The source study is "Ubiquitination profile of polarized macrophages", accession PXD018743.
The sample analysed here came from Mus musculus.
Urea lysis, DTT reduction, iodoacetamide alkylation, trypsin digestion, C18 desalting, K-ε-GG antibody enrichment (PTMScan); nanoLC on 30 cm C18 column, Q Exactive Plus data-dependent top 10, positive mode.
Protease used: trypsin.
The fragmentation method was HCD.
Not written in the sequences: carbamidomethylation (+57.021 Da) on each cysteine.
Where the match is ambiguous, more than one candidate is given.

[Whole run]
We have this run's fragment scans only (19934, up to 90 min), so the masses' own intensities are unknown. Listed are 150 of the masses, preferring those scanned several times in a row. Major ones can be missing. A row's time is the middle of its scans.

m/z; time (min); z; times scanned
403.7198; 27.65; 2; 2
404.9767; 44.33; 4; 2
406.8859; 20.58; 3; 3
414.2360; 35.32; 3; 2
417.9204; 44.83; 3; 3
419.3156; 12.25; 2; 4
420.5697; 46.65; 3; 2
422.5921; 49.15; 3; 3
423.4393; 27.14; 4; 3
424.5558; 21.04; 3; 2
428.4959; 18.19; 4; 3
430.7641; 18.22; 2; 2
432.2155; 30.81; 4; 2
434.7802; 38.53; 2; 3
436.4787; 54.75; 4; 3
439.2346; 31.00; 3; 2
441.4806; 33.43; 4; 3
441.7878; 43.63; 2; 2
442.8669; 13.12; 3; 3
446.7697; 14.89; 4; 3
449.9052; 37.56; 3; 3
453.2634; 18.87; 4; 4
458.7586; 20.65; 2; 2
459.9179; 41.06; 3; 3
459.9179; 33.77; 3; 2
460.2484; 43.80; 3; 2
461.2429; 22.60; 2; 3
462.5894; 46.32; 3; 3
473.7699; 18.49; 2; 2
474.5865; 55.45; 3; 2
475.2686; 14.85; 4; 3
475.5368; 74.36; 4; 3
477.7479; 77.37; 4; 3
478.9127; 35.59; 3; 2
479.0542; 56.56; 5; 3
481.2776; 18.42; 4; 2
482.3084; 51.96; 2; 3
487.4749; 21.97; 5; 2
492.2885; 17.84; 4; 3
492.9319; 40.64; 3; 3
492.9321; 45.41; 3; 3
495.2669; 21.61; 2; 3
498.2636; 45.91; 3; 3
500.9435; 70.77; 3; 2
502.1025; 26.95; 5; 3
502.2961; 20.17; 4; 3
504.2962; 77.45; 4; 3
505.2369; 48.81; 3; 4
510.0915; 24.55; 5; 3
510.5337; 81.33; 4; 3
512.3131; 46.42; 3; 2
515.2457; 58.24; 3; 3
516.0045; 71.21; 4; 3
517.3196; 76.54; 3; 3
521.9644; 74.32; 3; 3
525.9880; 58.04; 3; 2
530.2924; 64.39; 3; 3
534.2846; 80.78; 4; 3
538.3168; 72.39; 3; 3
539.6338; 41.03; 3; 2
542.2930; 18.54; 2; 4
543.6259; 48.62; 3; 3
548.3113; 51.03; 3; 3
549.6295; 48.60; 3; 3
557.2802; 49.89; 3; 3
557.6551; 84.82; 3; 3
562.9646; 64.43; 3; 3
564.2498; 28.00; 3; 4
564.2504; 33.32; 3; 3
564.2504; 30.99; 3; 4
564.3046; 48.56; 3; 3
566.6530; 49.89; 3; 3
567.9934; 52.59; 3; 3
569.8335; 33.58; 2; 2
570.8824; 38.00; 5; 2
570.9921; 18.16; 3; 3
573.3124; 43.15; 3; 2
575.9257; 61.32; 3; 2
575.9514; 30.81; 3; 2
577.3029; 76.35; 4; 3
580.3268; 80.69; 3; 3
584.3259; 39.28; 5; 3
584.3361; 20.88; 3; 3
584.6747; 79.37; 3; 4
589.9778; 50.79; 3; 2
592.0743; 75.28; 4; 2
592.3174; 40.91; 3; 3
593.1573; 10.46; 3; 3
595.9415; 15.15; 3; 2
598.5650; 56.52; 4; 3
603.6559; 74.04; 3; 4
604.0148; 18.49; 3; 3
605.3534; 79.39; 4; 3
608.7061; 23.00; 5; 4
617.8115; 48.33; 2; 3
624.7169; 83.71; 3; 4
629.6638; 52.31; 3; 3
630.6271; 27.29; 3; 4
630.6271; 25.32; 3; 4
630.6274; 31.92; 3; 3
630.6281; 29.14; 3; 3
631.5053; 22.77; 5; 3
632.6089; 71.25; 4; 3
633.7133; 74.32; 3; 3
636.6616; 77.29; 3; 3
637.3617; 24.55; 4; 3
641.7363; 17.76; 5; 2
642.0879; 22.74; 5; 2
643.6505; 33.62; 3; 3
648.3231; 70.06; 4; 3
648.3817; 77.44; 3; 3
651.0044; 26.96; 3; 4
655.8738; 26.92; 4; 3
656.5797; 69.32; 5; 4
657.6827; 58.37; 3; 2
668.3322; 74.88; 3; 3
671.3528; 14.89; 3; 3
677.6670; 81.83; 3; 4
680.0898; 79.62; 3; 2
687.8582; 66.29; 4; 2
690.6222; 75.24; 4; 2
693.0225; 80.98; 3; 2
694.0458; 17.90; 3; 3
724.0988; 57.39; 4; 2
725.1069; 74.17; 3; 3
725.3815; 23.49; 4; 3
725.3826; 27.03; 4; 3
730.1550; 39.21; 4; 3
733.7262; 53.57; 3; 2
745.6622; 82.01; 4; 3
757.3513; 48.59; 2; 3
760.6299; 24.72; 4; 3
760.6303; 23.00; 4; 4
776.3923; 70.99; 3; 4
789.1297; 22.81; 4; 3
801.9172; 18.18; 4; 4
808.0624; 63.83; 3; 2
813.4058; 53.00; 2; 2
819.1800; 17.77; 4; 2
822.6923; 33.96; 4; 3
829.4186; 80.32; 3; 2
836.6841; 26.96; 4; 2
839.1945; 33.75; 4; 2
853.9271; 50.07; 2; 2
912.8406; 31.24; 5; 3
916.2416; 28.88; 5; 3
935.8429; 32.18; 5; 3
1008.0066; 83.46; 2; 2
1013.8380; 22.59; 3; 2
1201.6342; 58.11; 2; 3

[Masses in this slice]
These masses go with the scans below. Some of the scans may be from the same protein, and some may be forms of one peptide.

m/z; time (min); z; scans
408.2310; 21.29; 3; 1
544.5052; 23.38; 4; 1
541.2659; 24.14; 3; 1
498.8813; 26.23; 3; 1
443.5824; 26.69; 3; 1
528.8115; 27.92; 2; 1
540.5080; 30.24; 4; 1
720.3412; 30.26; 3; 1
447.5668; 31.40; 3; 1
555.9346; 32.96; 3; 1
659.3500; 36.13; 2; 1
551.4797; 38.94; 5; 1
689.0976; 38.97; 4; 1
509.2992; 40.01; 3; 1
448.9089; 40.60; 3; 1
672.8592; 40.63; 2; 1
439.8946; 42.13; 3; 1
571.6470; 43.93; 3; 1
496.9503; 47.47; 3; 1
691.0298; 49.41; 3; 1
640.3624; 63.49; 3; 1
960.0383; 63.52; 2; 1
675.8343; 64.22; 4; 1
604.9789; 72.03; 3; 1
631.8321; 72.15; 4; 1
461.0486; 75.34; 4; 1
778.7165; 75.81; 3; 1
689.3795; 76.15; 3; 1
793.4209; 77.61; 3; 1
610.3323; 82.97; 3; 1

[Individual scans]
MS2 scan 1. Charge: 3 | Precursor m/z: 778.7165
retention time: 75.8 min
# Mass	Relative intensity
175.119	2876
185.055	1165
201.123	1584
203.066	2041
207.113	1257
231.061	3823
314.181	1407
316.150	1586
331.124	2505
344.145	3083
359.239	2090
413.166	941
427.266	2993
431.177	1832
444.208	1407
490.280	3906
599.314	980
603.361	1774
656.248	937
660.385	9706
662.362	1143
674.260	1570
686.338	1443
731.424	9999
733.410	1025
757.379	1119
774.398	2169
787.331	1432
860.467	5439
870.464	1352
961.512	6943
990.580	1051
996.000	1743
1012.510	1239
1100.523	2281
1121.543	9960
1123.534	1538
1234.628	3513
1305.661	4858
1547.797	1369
Matches:
  DDLSGADIK[+114.0429]AICTEAGLMALR - high
Peak identities: {"y7": 731.424, "y10": 1121.543, "y6": 660.385, "y9": 961.512, "y8": 860.467, "y12": 1305.661, "y4": 490.280, "b2": 231.061, "y11": 1234.628, "b3": 344.145, "int. IK[+114.0429]A": 427.266, "y1": 175.119, "int. SGAD": 331.124, "b10": 1100.523, "y13++": 774.398, "y3": 359.239, "a2": 203.066, "b4": 431.177, "y5": 603.361, "y18++": 996.000, "a3": 316.150, "int. LS": 201.123, "b7": 674.260, "int. K[+114.0429]A": 314.181, "y13": 1547.797, "b4-H2O": 413.166, "b7-H2O": 656.248}

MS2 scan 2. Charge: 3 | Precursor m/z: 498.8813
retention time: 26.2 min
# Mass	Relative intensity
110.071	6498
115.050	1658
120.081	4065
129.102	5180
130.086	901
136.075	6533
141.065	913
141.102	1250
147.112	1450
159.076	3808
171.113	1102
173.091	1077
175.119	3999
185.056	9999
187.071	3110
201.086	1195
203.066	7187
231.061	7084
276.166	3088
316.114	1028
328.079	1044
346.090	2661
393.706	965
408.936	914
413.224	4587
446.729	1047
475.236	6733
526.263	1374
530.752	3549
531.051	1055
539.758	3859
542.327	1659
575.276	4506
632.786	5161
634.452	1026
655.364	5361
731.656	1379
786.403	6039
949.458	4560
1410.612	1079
Matches:
  DDDAEYMK[+114.0429]HTR - high
Peak identities: {"a2": 203.066, "b2": 231.061, "y6++": 475.236, "imm. Y": 136.075, "imm. H": 110.071, "y5": 786.403, "y4": 655.364, "y9++": 632.786, "y3": 413.224, "y6": 949.458, "y8++": 575.276, "y1": 175.119, "y7++": 539.758, "int. DA-CO": 159.076, "y7-H2O++": 530.752, "int. DA": 187.071, "y2": 276.166, "b3": 346.090, "int. AE": 201.086, "int. AE-CO": 173.091, "b3-H2O": 328.079, "int. DAE": 316.114, "y5++": 393.706}

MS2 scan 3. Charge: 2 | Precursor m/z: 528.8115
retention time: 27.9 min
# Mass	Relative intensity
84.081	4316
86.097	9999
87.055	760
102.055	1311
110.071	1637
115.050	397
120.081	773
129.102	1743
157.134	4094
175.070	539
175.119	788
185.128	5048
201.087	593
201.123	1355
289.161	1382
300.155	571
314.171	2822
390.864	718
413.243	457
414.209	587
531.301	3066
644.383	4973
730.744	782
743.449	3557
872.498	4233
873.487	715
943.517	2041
Matches:
  LAEVIK[+114.0429]NR - high
Peak identities: {"imm. L/I": 86.097, "b2": 185.128, "y4": 644.383, "y6": 872.498, "a2": 157.134, "y5": 743.449, "y3": 531.301, "b3": 314.171, "y7": 943.517, "y2": 289.161, "imm. E": 102.055, "y1": 175.119, "imm. N": 87.055, "int. AE": 201.087, "int. AEV": 300.155, "b4": 413.243}

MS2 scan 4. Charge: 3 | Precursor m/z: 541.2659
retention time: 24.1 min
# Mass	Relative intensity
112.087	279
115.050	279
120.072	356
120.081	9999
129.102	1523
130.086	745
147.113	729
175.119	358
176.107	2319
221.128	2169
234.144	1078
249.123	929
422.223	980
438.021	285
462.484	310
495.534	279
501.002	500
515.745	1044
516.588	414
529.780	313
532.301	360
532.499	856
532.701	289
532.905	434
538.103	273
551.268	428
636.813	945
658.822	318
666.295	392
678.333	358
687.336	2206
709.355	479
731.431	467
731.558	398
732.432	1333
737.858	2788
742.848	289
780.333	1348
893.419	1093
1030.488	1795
Matches:
  FTTK[+114.0429]HLNDESTSK - high
Peak identities: {"imm. F": 120.081, "y12++": 737.858, "y11++": 687.336, "a2": 221.128, "y9": 1030.488, "y1-H2O": 129.102, "y7": 780.333, "y8": 893.419, "y2": 234.144, "y9++": 515.745, "y4": 422.223, "y10++": 636.813, "b2": 249.123, "y1-NH3": 130.086, "y1": 147.113, "y5": 551.268, "y6": 666.295, "y11-H2O++": 678.333}

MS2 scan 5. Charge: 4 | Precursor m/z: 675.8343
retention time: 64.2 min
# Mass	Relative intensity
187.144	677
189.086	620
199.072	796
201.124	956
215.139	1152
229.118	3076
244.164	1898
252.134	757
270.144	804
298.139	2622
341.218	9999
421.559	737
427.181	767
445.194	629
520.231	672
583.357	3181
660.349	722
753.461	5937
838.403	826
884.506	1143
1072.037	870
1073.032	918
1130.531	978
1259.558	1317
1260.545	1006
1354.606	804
Matches:
  ESVELPLTHPEYYEEMGIK[+114.0429]PPK - fairly high
Peak identities: {"y3": 341.218, "y6": 753.461, "y4": 583.357, "int. VE": 229.118, "b3-H2O": 298.139, "y2": 244.164, "int. LT": 215.139, "y7": 884.506, "int. VE-CO": 201.124, "y17++": 1072.037, "b2-H2O": 199.072, "b4-H2O": 427.181, "int. LT-CO": 187.144, "b4": 445.194, "a2": 189.086}

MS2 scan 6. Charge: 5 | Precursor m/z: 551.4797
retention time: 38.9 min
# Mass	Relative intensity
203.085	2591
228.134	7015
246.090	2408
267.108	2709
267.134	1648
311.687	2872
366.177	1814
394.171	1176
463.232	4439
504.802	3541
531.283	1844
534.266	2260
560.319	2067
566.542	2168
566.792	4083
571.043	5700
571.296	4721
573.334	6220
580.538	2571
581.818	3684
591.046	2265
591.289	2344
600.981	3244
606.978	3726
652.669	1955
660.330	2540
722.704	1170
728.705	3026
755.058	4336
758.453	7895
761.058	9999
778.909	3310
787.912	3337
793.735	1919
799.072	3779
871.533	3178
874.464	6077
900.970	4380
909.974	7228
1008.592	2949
Matches:
  GVAM[+15.9949]NPVEHPFGGGNHQHIGKPSTIR - low
  GVAMNPVEHPFGGGNH[+15.9949]QHIGKPSTIR - very low
Peak identities (first sequence): {"y7": 758.453, "b3": 228.134, "y5": 573.334, "int. PVEH": 463.232, "y9++": 504.802, "y8": 871.533, "y9": 1008.592, "y10-NH3++": 560.319, "y22+++": 793.735, "int. VEH": 366.177}

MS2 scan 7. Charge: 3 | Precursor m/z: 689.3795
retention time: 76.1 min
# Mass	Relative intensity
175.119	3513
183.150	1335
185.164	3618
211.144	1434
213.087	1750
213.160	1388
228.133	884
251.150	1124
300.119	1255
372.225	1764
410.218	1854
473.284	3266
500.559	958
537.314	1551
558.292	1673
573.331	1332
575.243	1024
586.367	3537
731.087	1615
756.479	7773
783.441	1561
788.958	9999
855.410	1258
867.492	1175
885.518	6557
Matches:
  VLK[+114.0429]EQAPDSVEGLLNALR - fairly high
Peak identities: {"y7": 756.479, "y8": 885.518, "a2": 185.164, "y5": 586.367, "y1": 175.119, "y4": 473.284, "int. PD": 213.087, "b6": 783.441, "b2": 213.160, "int. PDS": 300.119, "y8-H2O": 867.492, "int. LN": 228.133}

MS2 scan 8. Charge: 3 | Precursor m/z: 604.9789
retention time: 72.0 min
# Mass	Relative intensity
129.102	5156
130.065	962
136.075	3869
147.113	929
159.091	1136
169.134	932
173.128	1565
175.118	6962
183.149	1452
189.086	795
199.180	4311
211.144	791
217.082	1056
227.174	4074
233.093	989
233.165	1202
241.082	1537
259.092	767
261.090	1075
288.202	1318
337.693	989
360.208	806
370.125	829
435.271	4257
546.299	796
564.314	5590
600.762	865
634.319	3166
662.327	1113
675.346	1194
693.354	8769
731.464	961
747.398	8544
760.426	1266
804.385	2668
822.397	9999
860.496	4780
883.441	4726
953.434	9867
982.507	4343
Matches:
  IK[+114.0429]DYLLMEEEFIR - high
Peak identities: {"y6": 822.397, "y7": 953.434, "y5": 693.354, "b5": 747.398, "y1": 175.118, "y4": 564.314, "b6": 860.496, "int. LL-CO": 199.180, "y3": 435.271, "int. LL": 227.174, "imm. Y": 136.075, "b4": 634.319, "y6-H2O": 804.385, "int. EE-H2O": 241.082, "y2": 288.202, "y5-H2O": 675.346, "int. ME": 261.090, "int. ME-CO": 233.093, "y4-H2O": 546.299, "int. EE": 259.092}

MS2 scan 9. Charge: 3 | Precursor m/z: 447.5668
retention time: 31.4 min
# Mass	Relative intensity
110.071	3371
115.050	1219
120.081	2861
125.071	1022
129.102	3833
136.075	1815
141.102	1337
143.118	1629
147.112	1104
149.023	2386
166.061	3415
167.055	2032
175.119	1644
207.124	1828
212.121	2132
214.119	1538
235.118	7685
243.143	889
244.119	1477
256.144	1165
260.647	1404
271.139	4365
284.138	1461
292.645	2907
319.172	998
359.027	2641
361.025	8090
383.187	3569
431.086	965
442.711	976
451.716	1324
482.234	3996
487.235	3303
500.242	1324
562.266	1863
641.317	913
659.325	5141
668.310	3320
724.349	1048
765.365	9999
Matches:
  VK[+114.0429]PHPWYSGR - high
Peak identities: {"y6": 765.365, "y4": 482.234, "y6++": 383.187, "imm. H": 110.071, "y5": 668.310, "imm. Y": 136.075, "y1": 175.119, "y7++": 451.716, "y8++": 500.242, "y3": 319.172, "y7-H2O++": 442.711}

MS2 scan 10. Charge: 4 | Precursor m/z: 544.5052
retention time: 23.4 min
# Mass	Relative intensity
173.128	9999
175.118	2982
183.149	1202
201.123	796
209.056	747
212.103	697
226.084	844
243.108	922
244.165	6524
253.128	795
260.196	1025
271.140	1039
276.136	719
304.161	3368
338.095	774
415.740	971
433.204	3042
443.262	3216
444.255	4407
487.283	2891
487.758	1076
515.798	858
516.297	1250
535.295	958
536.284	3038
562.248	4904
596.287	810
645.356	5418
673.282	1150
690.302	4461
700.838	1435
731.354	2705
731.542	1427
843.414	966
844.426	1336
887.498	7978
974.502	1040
Matches:
  NQEQM[+15.9949]KPLEEK[+114.0429]QEEER - fairly high
Peak identities: {"y4": 562.248, "y5": 690.302, "y2": 304.161, "y3": 433.204, "y1": 175.118, "y10++": 700.838, "y5-NH3": 673.282, "b2": 243.108, "b2-NH3": 226.084}

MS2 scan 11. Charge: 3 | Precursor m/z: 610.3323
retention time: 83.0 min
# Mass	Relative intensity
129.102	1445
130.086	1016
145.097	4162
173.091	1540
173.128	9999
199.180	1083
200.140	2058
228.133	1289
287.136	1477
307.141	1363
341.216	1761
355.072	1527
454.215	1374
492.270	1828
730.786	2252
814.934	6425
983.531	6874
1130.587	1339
Matches: no reliable match

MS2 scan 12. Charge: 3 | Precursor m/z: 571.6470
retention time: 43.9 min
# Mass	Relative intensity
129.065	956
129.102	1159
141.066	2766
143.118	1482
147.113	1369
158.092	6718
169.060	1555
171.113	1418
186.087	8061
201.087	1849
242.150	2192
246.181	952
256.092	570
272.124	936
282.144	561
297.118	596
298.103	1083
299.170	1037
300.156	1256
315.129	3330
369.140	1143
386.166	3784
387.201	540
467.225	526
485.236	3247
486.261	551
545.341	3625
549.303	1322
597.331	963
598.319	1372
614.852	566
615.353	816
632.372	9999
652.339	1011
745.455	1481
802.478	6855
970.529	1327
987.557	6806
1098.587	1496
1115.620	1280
Matches:
  NAEAVLQGQGLSGK[+114.0429]VK - high
Peak identities: {"y5": 632.372, "b2": 186.087, "y7": 802.478, "y9": 987.557, "a2": 158.092, "b4": 386.166, "y4": 545.341, "b3": 315.129, "b5": 485.236, "int. LQ": 242.150, "int. AE": 201.087, "b2-NH3": 169.060, "y10-NH3": 1098.587, "int. AV-CO": 143.118, "y6": 745.455, "int. AV": 171.113, "b6": 598.319, "y1": 147.113, "y9-NH3": 970.529, "y10-H2O++": 549.303, "y10": 1115.620, "int. EAV": 300.156, "y1-H2O": 129.102, "b4-NH3": 369.140, "b3-NH3": 298.103, "int. LQG": 299.170, "y2": 246.181, "int. AEA": 272.124, "y11++ isotope": 615.353, "b3-H2O": 297.118, "y11++": 614.852, "int. EAV-H2O": 282.144, "int. SGK[+114.0429]": 387.201, "b5-H2O": 467.225}

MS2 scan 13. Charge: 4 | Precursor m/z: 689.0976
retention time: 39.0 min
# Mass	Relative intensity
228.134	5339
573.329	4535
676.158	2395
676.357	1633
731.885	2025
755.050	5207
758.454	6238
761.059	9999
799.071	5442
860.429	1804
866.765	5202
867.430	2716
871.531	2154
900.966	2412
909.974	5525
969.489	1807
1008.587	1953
Matches:
  GVAM[+15.9949]NPVEHPFGGGNHQHIGKPSTIR - low
Peak identities: {"y7": 758.454, "b3": 228.134, "y5": 573.329, "y8": 871.531, "y9": 1008.587, "b25+++": 860.429}

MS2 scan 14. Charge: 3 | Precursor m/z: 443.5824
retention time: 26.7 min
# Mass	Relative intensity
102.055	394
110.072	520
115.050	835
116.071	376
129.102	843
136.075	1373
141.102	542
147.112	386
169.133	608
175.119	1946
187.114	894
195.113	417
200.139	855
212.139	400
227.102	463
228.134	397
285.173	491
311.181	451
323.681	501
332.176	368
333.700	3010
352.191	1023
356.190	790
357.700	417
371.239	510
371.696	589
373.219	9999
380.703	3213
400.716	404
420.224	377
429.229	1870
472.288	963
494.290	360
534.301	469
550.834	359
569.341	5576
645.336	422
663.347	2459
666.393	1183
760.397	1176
Matches:
  KK[+114.0429]YEPPVPTR - medium
  K[+114.0429]KYEPPVPTR - very low
Peak identities (first sequence): {"y3": 373.219, "y5": 569.341, "b5++": 380.703, "y6++": 333.700, "b4": 663.347, "y1": 175.119, "b6++": 429.229, "imm. Y": 136.075, "y6": 666.393, "b5": 760.397, "y4": 472.288, "y3++": 187.114, "y3-NH3": 356.190, "b5-H2O++": 371.696, "b2": 371.239, "y5++": 285.173, "b3": 534.301, "int. EP": 227.102, "b4-H2O": 645.336, "int. PP": 195.113, "y4-NH3++": 228.134, "imm. E": 102.055, "b6-H2O++": 420.224, "b4++": 332.176}

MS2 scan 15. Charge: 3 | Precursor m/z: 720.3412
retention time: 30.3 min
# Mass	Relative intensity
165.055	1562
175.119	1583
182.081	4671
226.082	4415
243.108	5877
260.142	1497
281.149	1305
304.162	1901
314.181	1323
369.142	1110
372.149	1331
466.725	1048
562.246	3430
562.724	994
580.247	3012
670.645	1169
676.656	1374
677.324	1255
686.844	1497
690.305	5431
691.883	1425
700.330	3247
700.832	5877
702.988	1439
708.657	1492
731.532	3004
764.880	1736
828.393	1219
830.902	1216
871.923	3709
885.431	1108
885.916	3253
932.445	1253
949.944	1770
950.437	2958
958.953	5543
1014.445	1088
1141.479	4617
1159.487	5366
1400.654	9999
Relative to scan 10, this peptide measures about 15.99 Da lighter. Shared peaks include scan 10's b2, y1, y2, y4, y5 and y10++.
Matches:
  NQEQMKPLEEK[+114.0429]QEEER - high
Peak identities: {"y10": 1400.654, "b2": 243.108, "y10++": 700.832, "y14++": 958.953, "y5": 690.305, "b2-NH3": 226.082, "y4": 562.246, "y13-NH3++": 885.916, "y14-NH3++": 950.437, "y2": 304.162, "y14-H2O++": 949.944, "y11++": 764.880, "y1": 175.119, "int. MK": 260.142, "b3": 372.149, "y6": 932.445, "y13-H2O++": 885.431, "y6++": 466.725}

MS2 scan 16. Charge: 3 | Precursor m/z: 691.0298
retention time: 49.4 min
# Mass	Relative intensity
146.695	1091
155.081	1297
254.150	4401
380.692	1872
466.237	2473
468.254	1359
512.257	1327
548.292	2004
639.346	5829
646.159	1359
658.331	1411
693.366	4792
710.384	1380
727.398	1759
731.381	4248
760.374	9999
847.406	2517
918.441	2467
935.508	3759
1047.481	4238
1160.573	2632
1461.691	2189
Matches:
  ATVPLQSNVIEASPDMK[+114.0429]R via the M+1 peak - fairly high
Peak identities: {"y5": 760.374, "int. PLQSNV": 639.346, "b3-H2O": 254.150, "y8": 1047.481, "y9": 1160.573, "y6": 847.406, "y7": 918.441, "y3": 548.292, "y5++": 380.692, "b2-H2O": 155.081}

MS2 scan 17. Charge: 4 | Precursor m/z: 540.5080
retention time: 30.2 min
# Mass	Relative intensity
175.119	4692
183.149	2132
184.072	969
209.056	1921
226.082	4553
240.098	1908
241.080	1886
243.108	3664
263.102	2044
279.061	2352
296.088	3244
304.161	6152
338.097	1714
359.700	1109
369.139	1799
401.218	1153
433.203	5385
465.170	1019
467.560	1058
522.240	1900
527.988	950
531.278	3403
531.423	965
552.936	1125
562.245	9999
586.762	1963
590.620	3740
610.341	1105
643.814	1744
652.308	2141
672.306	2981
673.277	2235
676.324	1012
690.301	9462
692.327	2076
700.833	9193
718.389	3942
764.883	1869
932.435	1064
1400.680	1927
The same neutral mass as scan 15, at another charge and at about the same time. Recurring here: scan 15's b2, y1, y2, y4, y5, y6, y10++ and y11++.
Matches:
  NQEQMKPLEEK[+114.0429]QEEER - high
Peak identities: {"y4": 562.245, "y5": 690.301, "y10++": 700.833, "y2": 304.161, "y3": 433.203, "y1": 175.119, "b2-NH3": 226.082, "b2": 243.108, "y5-NH3": 673.277, "y9++": 652.308, "y10-NH3++": 692.327, "y8-H2O++": 586.762, "y7-H2O++": 522.240, "y11++": 764.883, "y6": 932.435, "y10+++": 467.560}

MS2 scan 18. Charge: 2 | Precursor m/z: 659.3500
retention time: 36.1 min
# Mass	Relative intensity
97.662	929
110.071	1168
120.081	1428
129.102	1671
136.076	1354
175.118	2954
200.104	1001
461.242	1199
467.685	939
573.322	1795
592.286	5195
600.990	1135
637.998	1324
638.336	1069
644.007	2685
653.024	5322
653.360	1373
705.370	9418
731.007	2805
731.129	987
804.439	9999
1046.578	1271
Matches:
  GDVK[+114.0429]VIMATNR - high
Peak identities: {"y7": 804.439, "y6": 705.370, "y5": 592.286, "y1": 175.118, "y9++": 573.322, "y8": 1046.578, "y4": 461.242}

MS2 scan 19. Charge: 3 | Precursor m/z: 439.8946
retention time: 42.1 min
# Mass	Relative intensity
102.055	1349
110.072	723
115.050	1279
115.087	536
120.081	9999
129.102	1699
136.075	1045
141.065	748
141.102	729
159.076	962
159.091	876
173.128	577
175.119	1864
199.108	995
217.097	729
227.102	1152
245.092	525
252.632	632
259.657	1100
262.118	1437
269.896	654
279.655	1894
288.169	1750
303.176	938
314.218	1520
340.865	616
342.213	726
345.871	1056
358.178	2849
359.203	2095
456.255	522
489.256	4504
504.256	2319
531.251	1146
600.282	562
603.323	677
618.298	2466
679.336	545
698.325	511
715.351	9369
Matches:
  FNK[+114.0429]VPEWQR - high
Peak identities: {"imm. F": 120.081, "y5": 715.351, "y3": 489.256, "y5++": 358.178, "y4": 618.298, "b3": 504.256, "y1": 175.119, "int. K[+114.0429]V-CO": 314.218, "b2": 262.118, "imm. E": 102.055, "int. PE": 227.102, "int. PE-CO": 199.108, "y2": 303.176, "imm. W": 159.091, "int. K[+114.0429]V": 342.213, "b4": 603.323, "b3++": 252.632, "y4-H2O": 600.282, "b2-NH3": 245.092, "int. NK[+114.0429]V": 456.255, "y5-NH3": 698.325}

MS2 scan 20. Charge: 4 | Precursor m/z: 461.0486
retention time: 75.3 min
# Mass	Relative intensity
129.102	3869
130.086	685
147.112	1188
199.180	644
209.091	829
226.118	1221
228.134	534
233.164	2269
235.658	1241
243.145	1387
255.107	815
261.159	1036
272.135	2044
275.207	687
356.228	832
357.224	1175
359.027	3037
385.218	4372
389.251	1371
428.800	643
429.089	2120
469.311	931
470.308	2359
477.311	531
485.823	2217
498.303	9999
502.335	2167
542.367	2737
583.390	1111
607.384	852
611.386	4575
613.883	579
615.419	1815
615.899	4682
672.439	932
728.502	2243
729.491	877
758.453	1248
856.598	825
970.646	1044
Matches:
  DRLILFLNKLILNKK - high
Peak identities: {"b4": 498.303, "y10++": 615.899, "b5": 611.386, "b3": 385.218, "y1-H2O": 129.102, "y9++": 542.367, "a4": 470.308, "int. LF-CO": 233.164, "y6": 728.502, "y8++": 485.823, "y4": 502.335, "b2": 272.135, "y5": 615.419, "int. NK": 243.145, "y3": 389.251, "b6": 758.453, "y1": 147.112, "a3": 357.224, "a5": 583.390, "y8": 970.646, "int. LF": 261.159, "y11++": 672.439, "int. LNKL": 469.311, "y10-NH3++": 607.384, "int. LNK": 356.228, "y7": 856.598, "b2-NH3": 255.107, "y2": 275.207, "y1-NH3": 130.086, "y7++": 428.800, "b10++": 613.883, "int. LN": 228.134, "y8-NH3++": 477.311}

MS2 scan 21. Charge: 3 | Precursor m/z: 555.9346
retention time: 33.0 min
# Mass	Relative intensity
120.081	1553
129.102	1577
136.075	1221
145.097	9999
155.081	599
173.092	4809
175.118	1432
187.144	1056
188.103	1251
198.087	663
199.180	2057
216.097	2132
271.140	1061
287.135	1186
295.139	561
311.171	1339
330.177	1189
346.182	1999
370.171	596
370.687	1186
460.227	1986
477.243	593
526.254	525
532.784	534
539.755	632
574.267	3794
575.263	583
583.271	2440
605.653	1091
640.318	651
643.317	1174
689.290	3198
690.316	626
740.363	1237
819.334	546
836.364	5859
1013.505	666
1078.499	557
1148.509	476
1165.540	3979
Matches:
  TANTISK[+114.0429]FDNNGNR - high
Peak identities: {"a2": 145.097, "y7": 836.364, "b2": 173.092, "y9": 1165.540, "y5": 574.267, "y6": 689.290, "y9++": 583.271, "int. NT": 216.097, "y3": 346.182, "y4": 460.227, "imm. F": 120.081, "y1": 175.118, "int. NT-CO": 188.103, "int. SK[+114.0429]": 330.177, "b3": 287.135, "int. NT-H2O": 198.087, "y8++": 539.755, "b2-H2O": 155.081, "b4-H2O": 370.171, "int. SK[+114.0429]F": 477.243, "y8": 1078.499, "y7-NH3": 819.334, "y9-NH3": 1148.509}

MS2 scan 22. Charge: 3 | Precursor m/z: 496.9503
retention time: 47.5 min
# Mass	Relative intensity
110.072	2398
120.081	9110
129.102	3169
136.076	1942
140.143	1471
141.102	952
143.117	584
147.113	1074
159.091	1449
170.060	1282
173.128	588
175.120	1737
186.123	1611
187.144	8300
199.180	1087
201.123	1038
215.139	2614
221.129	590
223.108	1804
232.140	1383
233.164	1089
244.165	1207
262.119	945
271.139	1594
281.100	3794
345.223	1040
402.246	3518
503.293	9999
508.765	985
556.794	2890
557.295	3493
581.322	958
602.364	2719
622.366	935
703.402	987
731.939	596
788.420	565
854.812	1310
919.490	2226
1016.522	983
Matches:
  TLLK[+114.0429]DTTVTGLGR - high
Peak identities: {"y5": 503.293, "a2": 187.144, "y4": 402.246, "y6": 602.364, "b2": 215.139, "y9": 919.490, "y1": 175.120, "y2": 232.140, "y3": 345.223, "int. TV": 201.123, "y7": 703.402, "y10++": 581.322, "int. TV-CO": 173.128}

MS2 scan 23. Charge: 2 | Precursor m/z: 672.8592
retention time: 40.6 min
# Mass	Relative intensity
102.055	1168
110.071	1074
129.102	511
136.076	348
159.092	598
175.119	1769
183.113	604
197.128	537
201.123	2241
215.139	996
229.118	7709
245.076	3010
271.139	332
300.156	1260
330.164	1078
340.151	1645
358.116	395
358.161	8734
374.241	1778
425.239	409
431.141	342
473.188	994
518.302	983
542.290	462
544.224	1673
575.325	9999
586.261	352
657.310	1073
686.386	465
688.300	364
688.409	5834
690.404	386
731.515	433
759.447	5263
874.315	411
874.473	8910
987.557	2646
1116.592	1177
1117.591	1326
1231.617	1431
Matches:
  IDELDAIGTK[+114.0429]R - medium
  IDEIDAIGTK[+114.0429]R - very low
Peak identities (first sequence): {"y4": 575.325, "y7": 874.473, "b3": 358.161, "b2": 229.118, "y5": 688.409, "y6": 759.447, "int. DE": 245.076, "y8": 987.557, "a2": 201.123, "y1": 175.119, "b3-H2O": 340.151, "y10": 1231.617, "y9 isotope": 1117.591, "int. LDA": 300.156, "y9": 1116.592, "imm. E": 102.055, "a3": 330.164, "b6": 657.310, "int. DELD": 473.188, "y3": 518.302}

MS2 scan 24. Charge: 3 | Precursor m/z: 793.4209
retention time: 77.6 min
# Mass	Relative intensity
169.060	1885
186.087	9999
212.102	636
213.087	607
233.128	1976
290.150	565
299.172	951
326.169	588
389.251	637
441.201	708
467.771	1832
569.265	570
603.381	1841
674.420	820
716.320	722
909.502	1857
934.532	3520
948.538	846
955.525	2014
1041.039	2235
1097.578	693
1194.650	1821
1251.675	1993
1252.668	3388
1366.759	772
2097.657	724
Matches:
  ANLPDLDQFLGPYPYATLK[+114.0429]K - fairly high
Peak identities: {"b2": 186.087, "y7": 934.532, "y10": 1251.675, "b2-NH3": 169.060, "y4": 603.381, "y7++": 467.771, "y9": 1194.650, "b3": 299.172, "y5": 674.420, "int. PDLDQF": 716.320, "int. PDLD": 441.201, "y2": 389.251, "int. PD": 213.087, "int. LPD": 326.169}

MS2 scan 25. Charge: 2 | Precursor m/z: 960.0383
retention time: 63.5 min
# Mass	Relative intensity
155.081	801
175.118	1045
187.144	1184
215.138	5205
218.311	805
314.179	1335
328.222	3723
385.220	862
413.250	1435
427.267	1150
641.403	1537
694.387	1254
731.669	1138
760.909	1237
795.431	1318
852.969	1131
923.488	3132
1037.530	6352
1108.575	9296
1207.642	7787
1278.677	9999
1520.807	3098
Matches:
  TLLAK[+114.0429]AVANQTSATFLR - high
Peak identities: {"y12": 1278.677, "y10": 1108.575, "y11": 1207.642, "y9": 1037.530, "b2": 215.138, "b3": 328.222, "y8": 923.488, "y13": 1520.807, "b5": 641.403, "int. K[+114.0429]AV": 413.250, "int. AK[+114.0429]": 314.179, "y7": 795.431, "y6": 694.387, "y13++": 760.909, "a2": 187.144, "int. LAK[+114.0429]": 427.267, "y15++": 852.969, "y1": 175.118, "int. AK[+114.0429]A": 385.220}

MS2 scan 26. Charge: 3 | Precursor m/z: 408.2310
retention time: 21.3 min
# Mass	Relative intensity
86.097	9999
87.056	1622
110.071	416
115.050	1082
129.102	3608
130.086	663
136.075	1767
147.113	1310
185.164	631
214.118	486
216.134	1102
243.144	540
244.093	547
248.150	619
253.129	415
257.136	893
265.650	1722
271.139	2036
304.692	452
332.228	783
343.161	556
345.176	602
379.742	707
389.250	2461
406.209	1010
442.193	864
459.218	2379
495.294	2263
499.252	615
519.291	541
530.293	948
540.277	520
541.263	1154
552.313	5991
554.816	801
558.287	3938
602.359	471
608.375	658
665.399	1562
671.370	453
Matches:
  SKENVLYK[+114.0429]K - high
Peak identities: {"imm. L/I": 86.097, "y3": 552.313, "b5": 558.287, "y1-H2O": 129.102, "y2": 389.250, "b4": 459.218, "imm. Y": 136.075, "imm. N": 87.056, "y4": 665.399, "y1": 147.113, "b5-NH3": 541.263, "b2": 216.134, "int. YK[+114.0429]": 406.209, "a5": 530.293, "b4-NH3": 442.193, "y1-NH3": 130.086, "b3": 345.176, "int. ENV": 343.161, "int. EN": 244.093, "int. LYK[+114.0429]": 519.291, "b5-H2O": 540.277, "int. NV": 214.118, "b6": 671.370}

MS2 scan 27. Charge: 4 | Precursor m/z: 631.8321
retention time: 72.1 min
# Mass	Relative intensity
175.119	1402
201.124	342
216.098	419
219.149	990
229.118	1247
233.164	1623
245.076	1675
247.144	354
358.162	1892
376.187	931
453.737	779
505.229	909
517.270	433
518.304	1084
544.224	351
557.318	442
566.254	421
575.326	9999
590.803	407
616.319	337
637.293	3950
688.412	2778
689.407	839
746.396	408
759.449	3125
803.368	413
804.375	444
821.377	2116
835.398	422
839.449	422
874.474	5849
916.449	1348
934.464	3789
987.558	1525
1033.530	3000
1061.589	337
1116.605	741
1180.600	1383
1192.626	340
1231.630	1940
Matches:
  VAEEHAPSIVFIDEIDAIGTK[+114.0429]R - high
Peak identities: {"y4": 575.326, "y7": 874.474, "b6": 637.293, "b9": 934.464, "y6": 759.449, "b10": 1033.530, "y5": 688.412, "b8": 821.377, "y10": 1231.630, "int. IDE": 358.162, "int. DE": 245.076, "y8": 987.558, "y1": 175.119, "b11": 1180.600, "b9-H2O": 916.449, "int. ID": 229.118, "y3": 518.304, "int. VF-CO": 219.149, "int. FID": 376.187, "int. FIDE": 505.229, "y9": 1116.605, "y4-H2O": 557.318, "b10++": 517.270, "b5": 566.254, "b8-H2O": 803.368, "y12++": 746.396, "b11++": 590.803, "int. VF": 247.144, "int. SI": 201.124, "y10++": 616.319}

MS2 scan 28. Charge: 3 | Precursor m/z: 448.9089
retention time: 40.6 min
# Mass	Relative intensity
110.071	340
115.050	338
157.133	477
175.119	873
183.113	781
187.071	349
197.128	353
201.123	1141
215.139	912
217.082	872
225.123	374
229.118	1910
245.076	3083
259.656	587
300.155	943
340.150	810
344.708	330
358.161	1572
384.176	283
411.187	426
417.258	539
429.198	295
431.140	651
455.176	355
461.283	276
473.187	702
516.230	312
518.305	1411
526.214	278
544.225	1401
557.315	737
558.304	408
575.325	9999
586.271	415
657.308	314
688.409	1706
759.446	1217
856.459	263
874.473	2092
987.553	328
Matches:
  IDELDAIGTK[+114.0429]R - medium
  IDEIDAIGTK[+114.0429]R - very low
Peak identities (first sequence): {"y4": 575.325, "int. DE": 245.076, "y7": 874.473, "b2": 229.118, "y5": 688.409, "b3": 358.161, "y3": 518.305, "y6": 759.446, "a2": 201.123, "int. LDA": 300.155, "y1": 175.119, "int. DE-CO": 217.082, "b3-H2O": 340.150, "y4-H2O": 557.315, "int. DELD": 473.187, "y3++": 259.656, "y2": 417.258, "b5": 586.271, "y4-NH3": 558.304, "int. DA": 187.071, "y5++": 344.708, "y8": 987.553, "b6": 657.308, "int. ELDA": 429.198, "y7-H2O": 856.459}

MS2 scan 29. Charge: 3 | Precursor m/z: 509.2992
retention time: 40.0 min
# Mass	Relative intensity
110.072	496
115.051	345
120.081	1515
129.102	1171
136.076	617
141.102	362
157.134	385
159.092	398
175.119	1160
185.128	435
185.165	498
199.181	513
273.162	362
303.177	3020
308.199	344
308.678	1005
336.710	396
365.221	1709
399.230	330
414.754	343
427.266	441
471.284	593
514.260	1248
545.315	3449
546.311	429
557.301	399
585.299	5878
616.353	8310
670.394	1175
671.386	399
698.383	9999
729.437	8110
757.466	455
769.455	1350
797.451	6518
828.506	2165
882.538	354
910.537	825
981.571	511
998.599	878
Matches:
  RVEEALVLAK[+114.0429]GAR - high
Peak identities: {"b6": 698.383, "y5": 616.353, "y6": 729.437, "b7": 797.451, "b5": 585.299, "y4": 545.315, "y3": 303.177, "y7": 828.506, "y6++": 365.221, "b2-NH3++": 120.081, "a7": 769.455, "b4": 514.260, "y1": 175.119, "y5++": 308.678, "b8": 910.537, "b9": 981.571, "int. LAK[+114.0429]": 427.266, "int. AL": 185.128, "a5": 557.301, "int. AL-CO": 157.134, "y4++": 273.162, "a8": 882.538, "y7++": 414.754, "b7++": 399.230}

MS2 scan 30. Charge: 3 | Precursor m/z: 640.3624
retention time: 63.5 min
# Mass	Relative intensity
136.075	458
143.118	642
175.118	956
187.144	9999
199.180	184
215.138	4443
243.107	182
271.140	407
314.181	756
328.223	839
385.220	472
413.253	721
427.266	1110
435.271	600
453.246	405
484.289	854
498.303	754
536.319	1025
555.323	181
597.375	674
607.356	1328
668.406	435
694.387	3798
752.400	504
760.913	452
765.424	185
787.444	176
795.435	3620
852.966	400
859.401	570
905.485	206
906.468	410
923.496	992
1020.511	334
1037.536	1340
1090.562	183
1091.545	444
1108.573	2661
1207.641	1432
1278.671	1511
Same neutral mass as scan 25, in a different charge state and at about the same time. The peaks in common include that scan's y7, y8, y9, y10, y11, y12, y13++ and y15++.
Matches:
  TLLAK[+114.0429]AVANQTSATFLR - high
Peak identities: {"a2": 187.144, "b2": 215.138, "y6": 694.387, "y7": 795.435, "y10": 1108.573, "y12": 1278.671, "y11": 1207.641, "y9": 1037.536, "y5": 607.356, "int. LAK[+114.0429]": 427.266, "y4": 536.319, "y8": 923.496, "y1": 175.118, "int. AK[+114.0429]AV": 484.289, "b3": 328.223, "int. AK[+114.0429]": 314.181, "int. LAK[+114.0429]A": 498.303, "int. K[+114.0429]AV": 413.253, "y3": 435.271, "y13-NH3++": 752.400, "int. AK[+114.0429]A": 385.220, "y13++": 760.913, "y10-NH3": 1091.545, "y8-NH3": 906.468, "y8-H2O++": 453.246, "y15++": 852.966, "y9-NH3": 1020.511, "y8-H2O": 905.485, "y10-H2O": 1090.562, "int. NQ": 243.107}

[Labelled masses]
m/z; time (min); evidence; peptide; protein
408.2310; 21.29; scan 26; SKENVLYK[+114.0429]K; Psmc1
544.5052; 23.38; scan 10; NQEQM[+15.9949]KPLEEK[+114.0429]QEEER; Psmc1
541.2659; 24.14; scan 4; FTTK[+114.0429]HLNDESTSK; Cyria
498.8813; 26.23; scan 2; DDDAEYMK[+114.0429]HTR; Flii
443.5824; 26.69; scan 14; KK[+114.0429]YEPPVPTR (site uncertain); Psmc1
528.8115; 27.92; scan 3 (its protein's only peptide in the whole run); LAEVIK[+114.0429]NR; Usp19 (rests on one peptide)
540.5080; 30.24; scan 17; NQEQMKPLEEK[+114.0429]QEEER; Psmc1
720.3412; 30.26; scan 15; NQEQMKPLEEK[+114.0429]QEEER; Psmc1
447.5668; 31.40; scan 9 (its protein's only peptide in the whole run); VK[+114.0429]PHPWYSGR; Grap (rests on one peptide)
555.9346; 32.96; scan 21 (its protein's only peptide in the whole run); TANTISK[+114.0429]FDNNGNR; Prkcb (rests on one peptide)
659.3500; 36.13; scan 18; GDVK[+114.0429]VIMATNR; Psmc1
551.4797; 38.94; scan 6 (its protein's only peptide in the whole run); GVAM[+15.9949]NPVEHPFGGGNHQHIGKPSTIR (uncertain); Rpl8, if the peptide is right (rests on one peptide)
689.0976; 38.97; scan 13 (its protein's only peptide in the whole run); GVAM[+15.9949]NPVEHPFGGGNHQHIGKPSTIR (uncertain); Rpl8, if the peptide is right (rests on one peptide)
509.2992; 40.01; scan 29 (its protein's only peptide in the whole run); RVEEALVLAK[+114.0429]GAR; Tgfbrap1 (rests on one peptide)
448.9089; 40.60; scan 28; IDELDAIGTK[+114.0429]R (I or L uncertain); Psmc1 (or a close relative)
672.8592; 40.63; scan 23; IDELDAIGTK[+114.0429]R (I or L uncertain); Psmc1 (or a close relative)
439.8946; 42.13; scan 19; FNK[+114.0429]VPEWQR; Dnajc13
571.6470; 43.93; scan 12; NAEAVLQGQGLSGK[+114.0429]VK; Flii
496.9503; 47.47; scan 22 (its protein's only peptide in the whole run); TLLK[+114.0429]DTTVTGLGR; Hadha (rests on one peptide)
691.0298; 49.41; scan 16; ATVPLQSNVIEASPDMK[+114.0429]R via the M+1 peak; Dnajc13
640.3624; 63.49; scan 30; TLLAK[+114.0429]AVANQTSATFLR; Psmc1
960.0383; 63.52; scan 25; TLLAK[+114.0429]AVANQTSATFLR; Psmc1
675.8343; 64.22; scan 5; ESVELPLTHPEYYEEMGIK[+114.0429]PPK; Psmc1
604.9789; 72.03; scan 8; IK[+114.0429]DYLLMEEEFIR; Psmc1
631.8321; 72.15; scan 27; VAEEHAPSIVFIDEIDAIGTK[+114.0429]R; Psmc1
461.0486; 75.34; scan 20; DRLILFLNKLILNKK; Dnajc13
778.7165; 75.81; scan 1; DDLSGADIK[+114.0429]AICTEAGLMALR; Psmc1
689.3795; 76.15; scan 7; VLK[+114.0429]EQAPDSVEGLLNALR; Cyria
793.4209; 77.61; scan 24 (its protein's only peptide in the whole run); ANLPDLDQFLGPYPYATLK[+114.0429]K; Aar2 (rests on one peptide)
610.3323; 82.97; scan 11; unassigned; -

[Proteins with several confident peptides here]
- Scans 1, 5, 8, 10, 14, 15, 17, 18, 23, 25, 26, 27, 28 and 30: 10 peptides of 26S proteasome regulatory subunit 4 (Psmc1, P62192). These scans cover residues 23-32, 68-96, 199-220, 233-249, 273-294, 323-333, 388-408 and 422-430 of its 440 residues. 1 of the peptides could also come from a close relative.
- Scans 2 and 12: 2 peptides of Protein flightless-1 homolog (Flii, Q9JJ28). These scans cover residues 849-864 and 1157-1167 of its 1271 residues.
- Scans 4 and 7: 2 peptides of CYFIP-related Rac1 interactor A (Cyria, Q8BHZ0). These scans cover residues 286-316 of its 323 residues.
- Scans 16, 19 and 20: 3 peptides of DnaJ heat shock protein family (Hsp40) member C13 (Dnajc13, D4AFX7). These scans cover residues 694-702, 916-930 and 958-975 of its 2248 residues.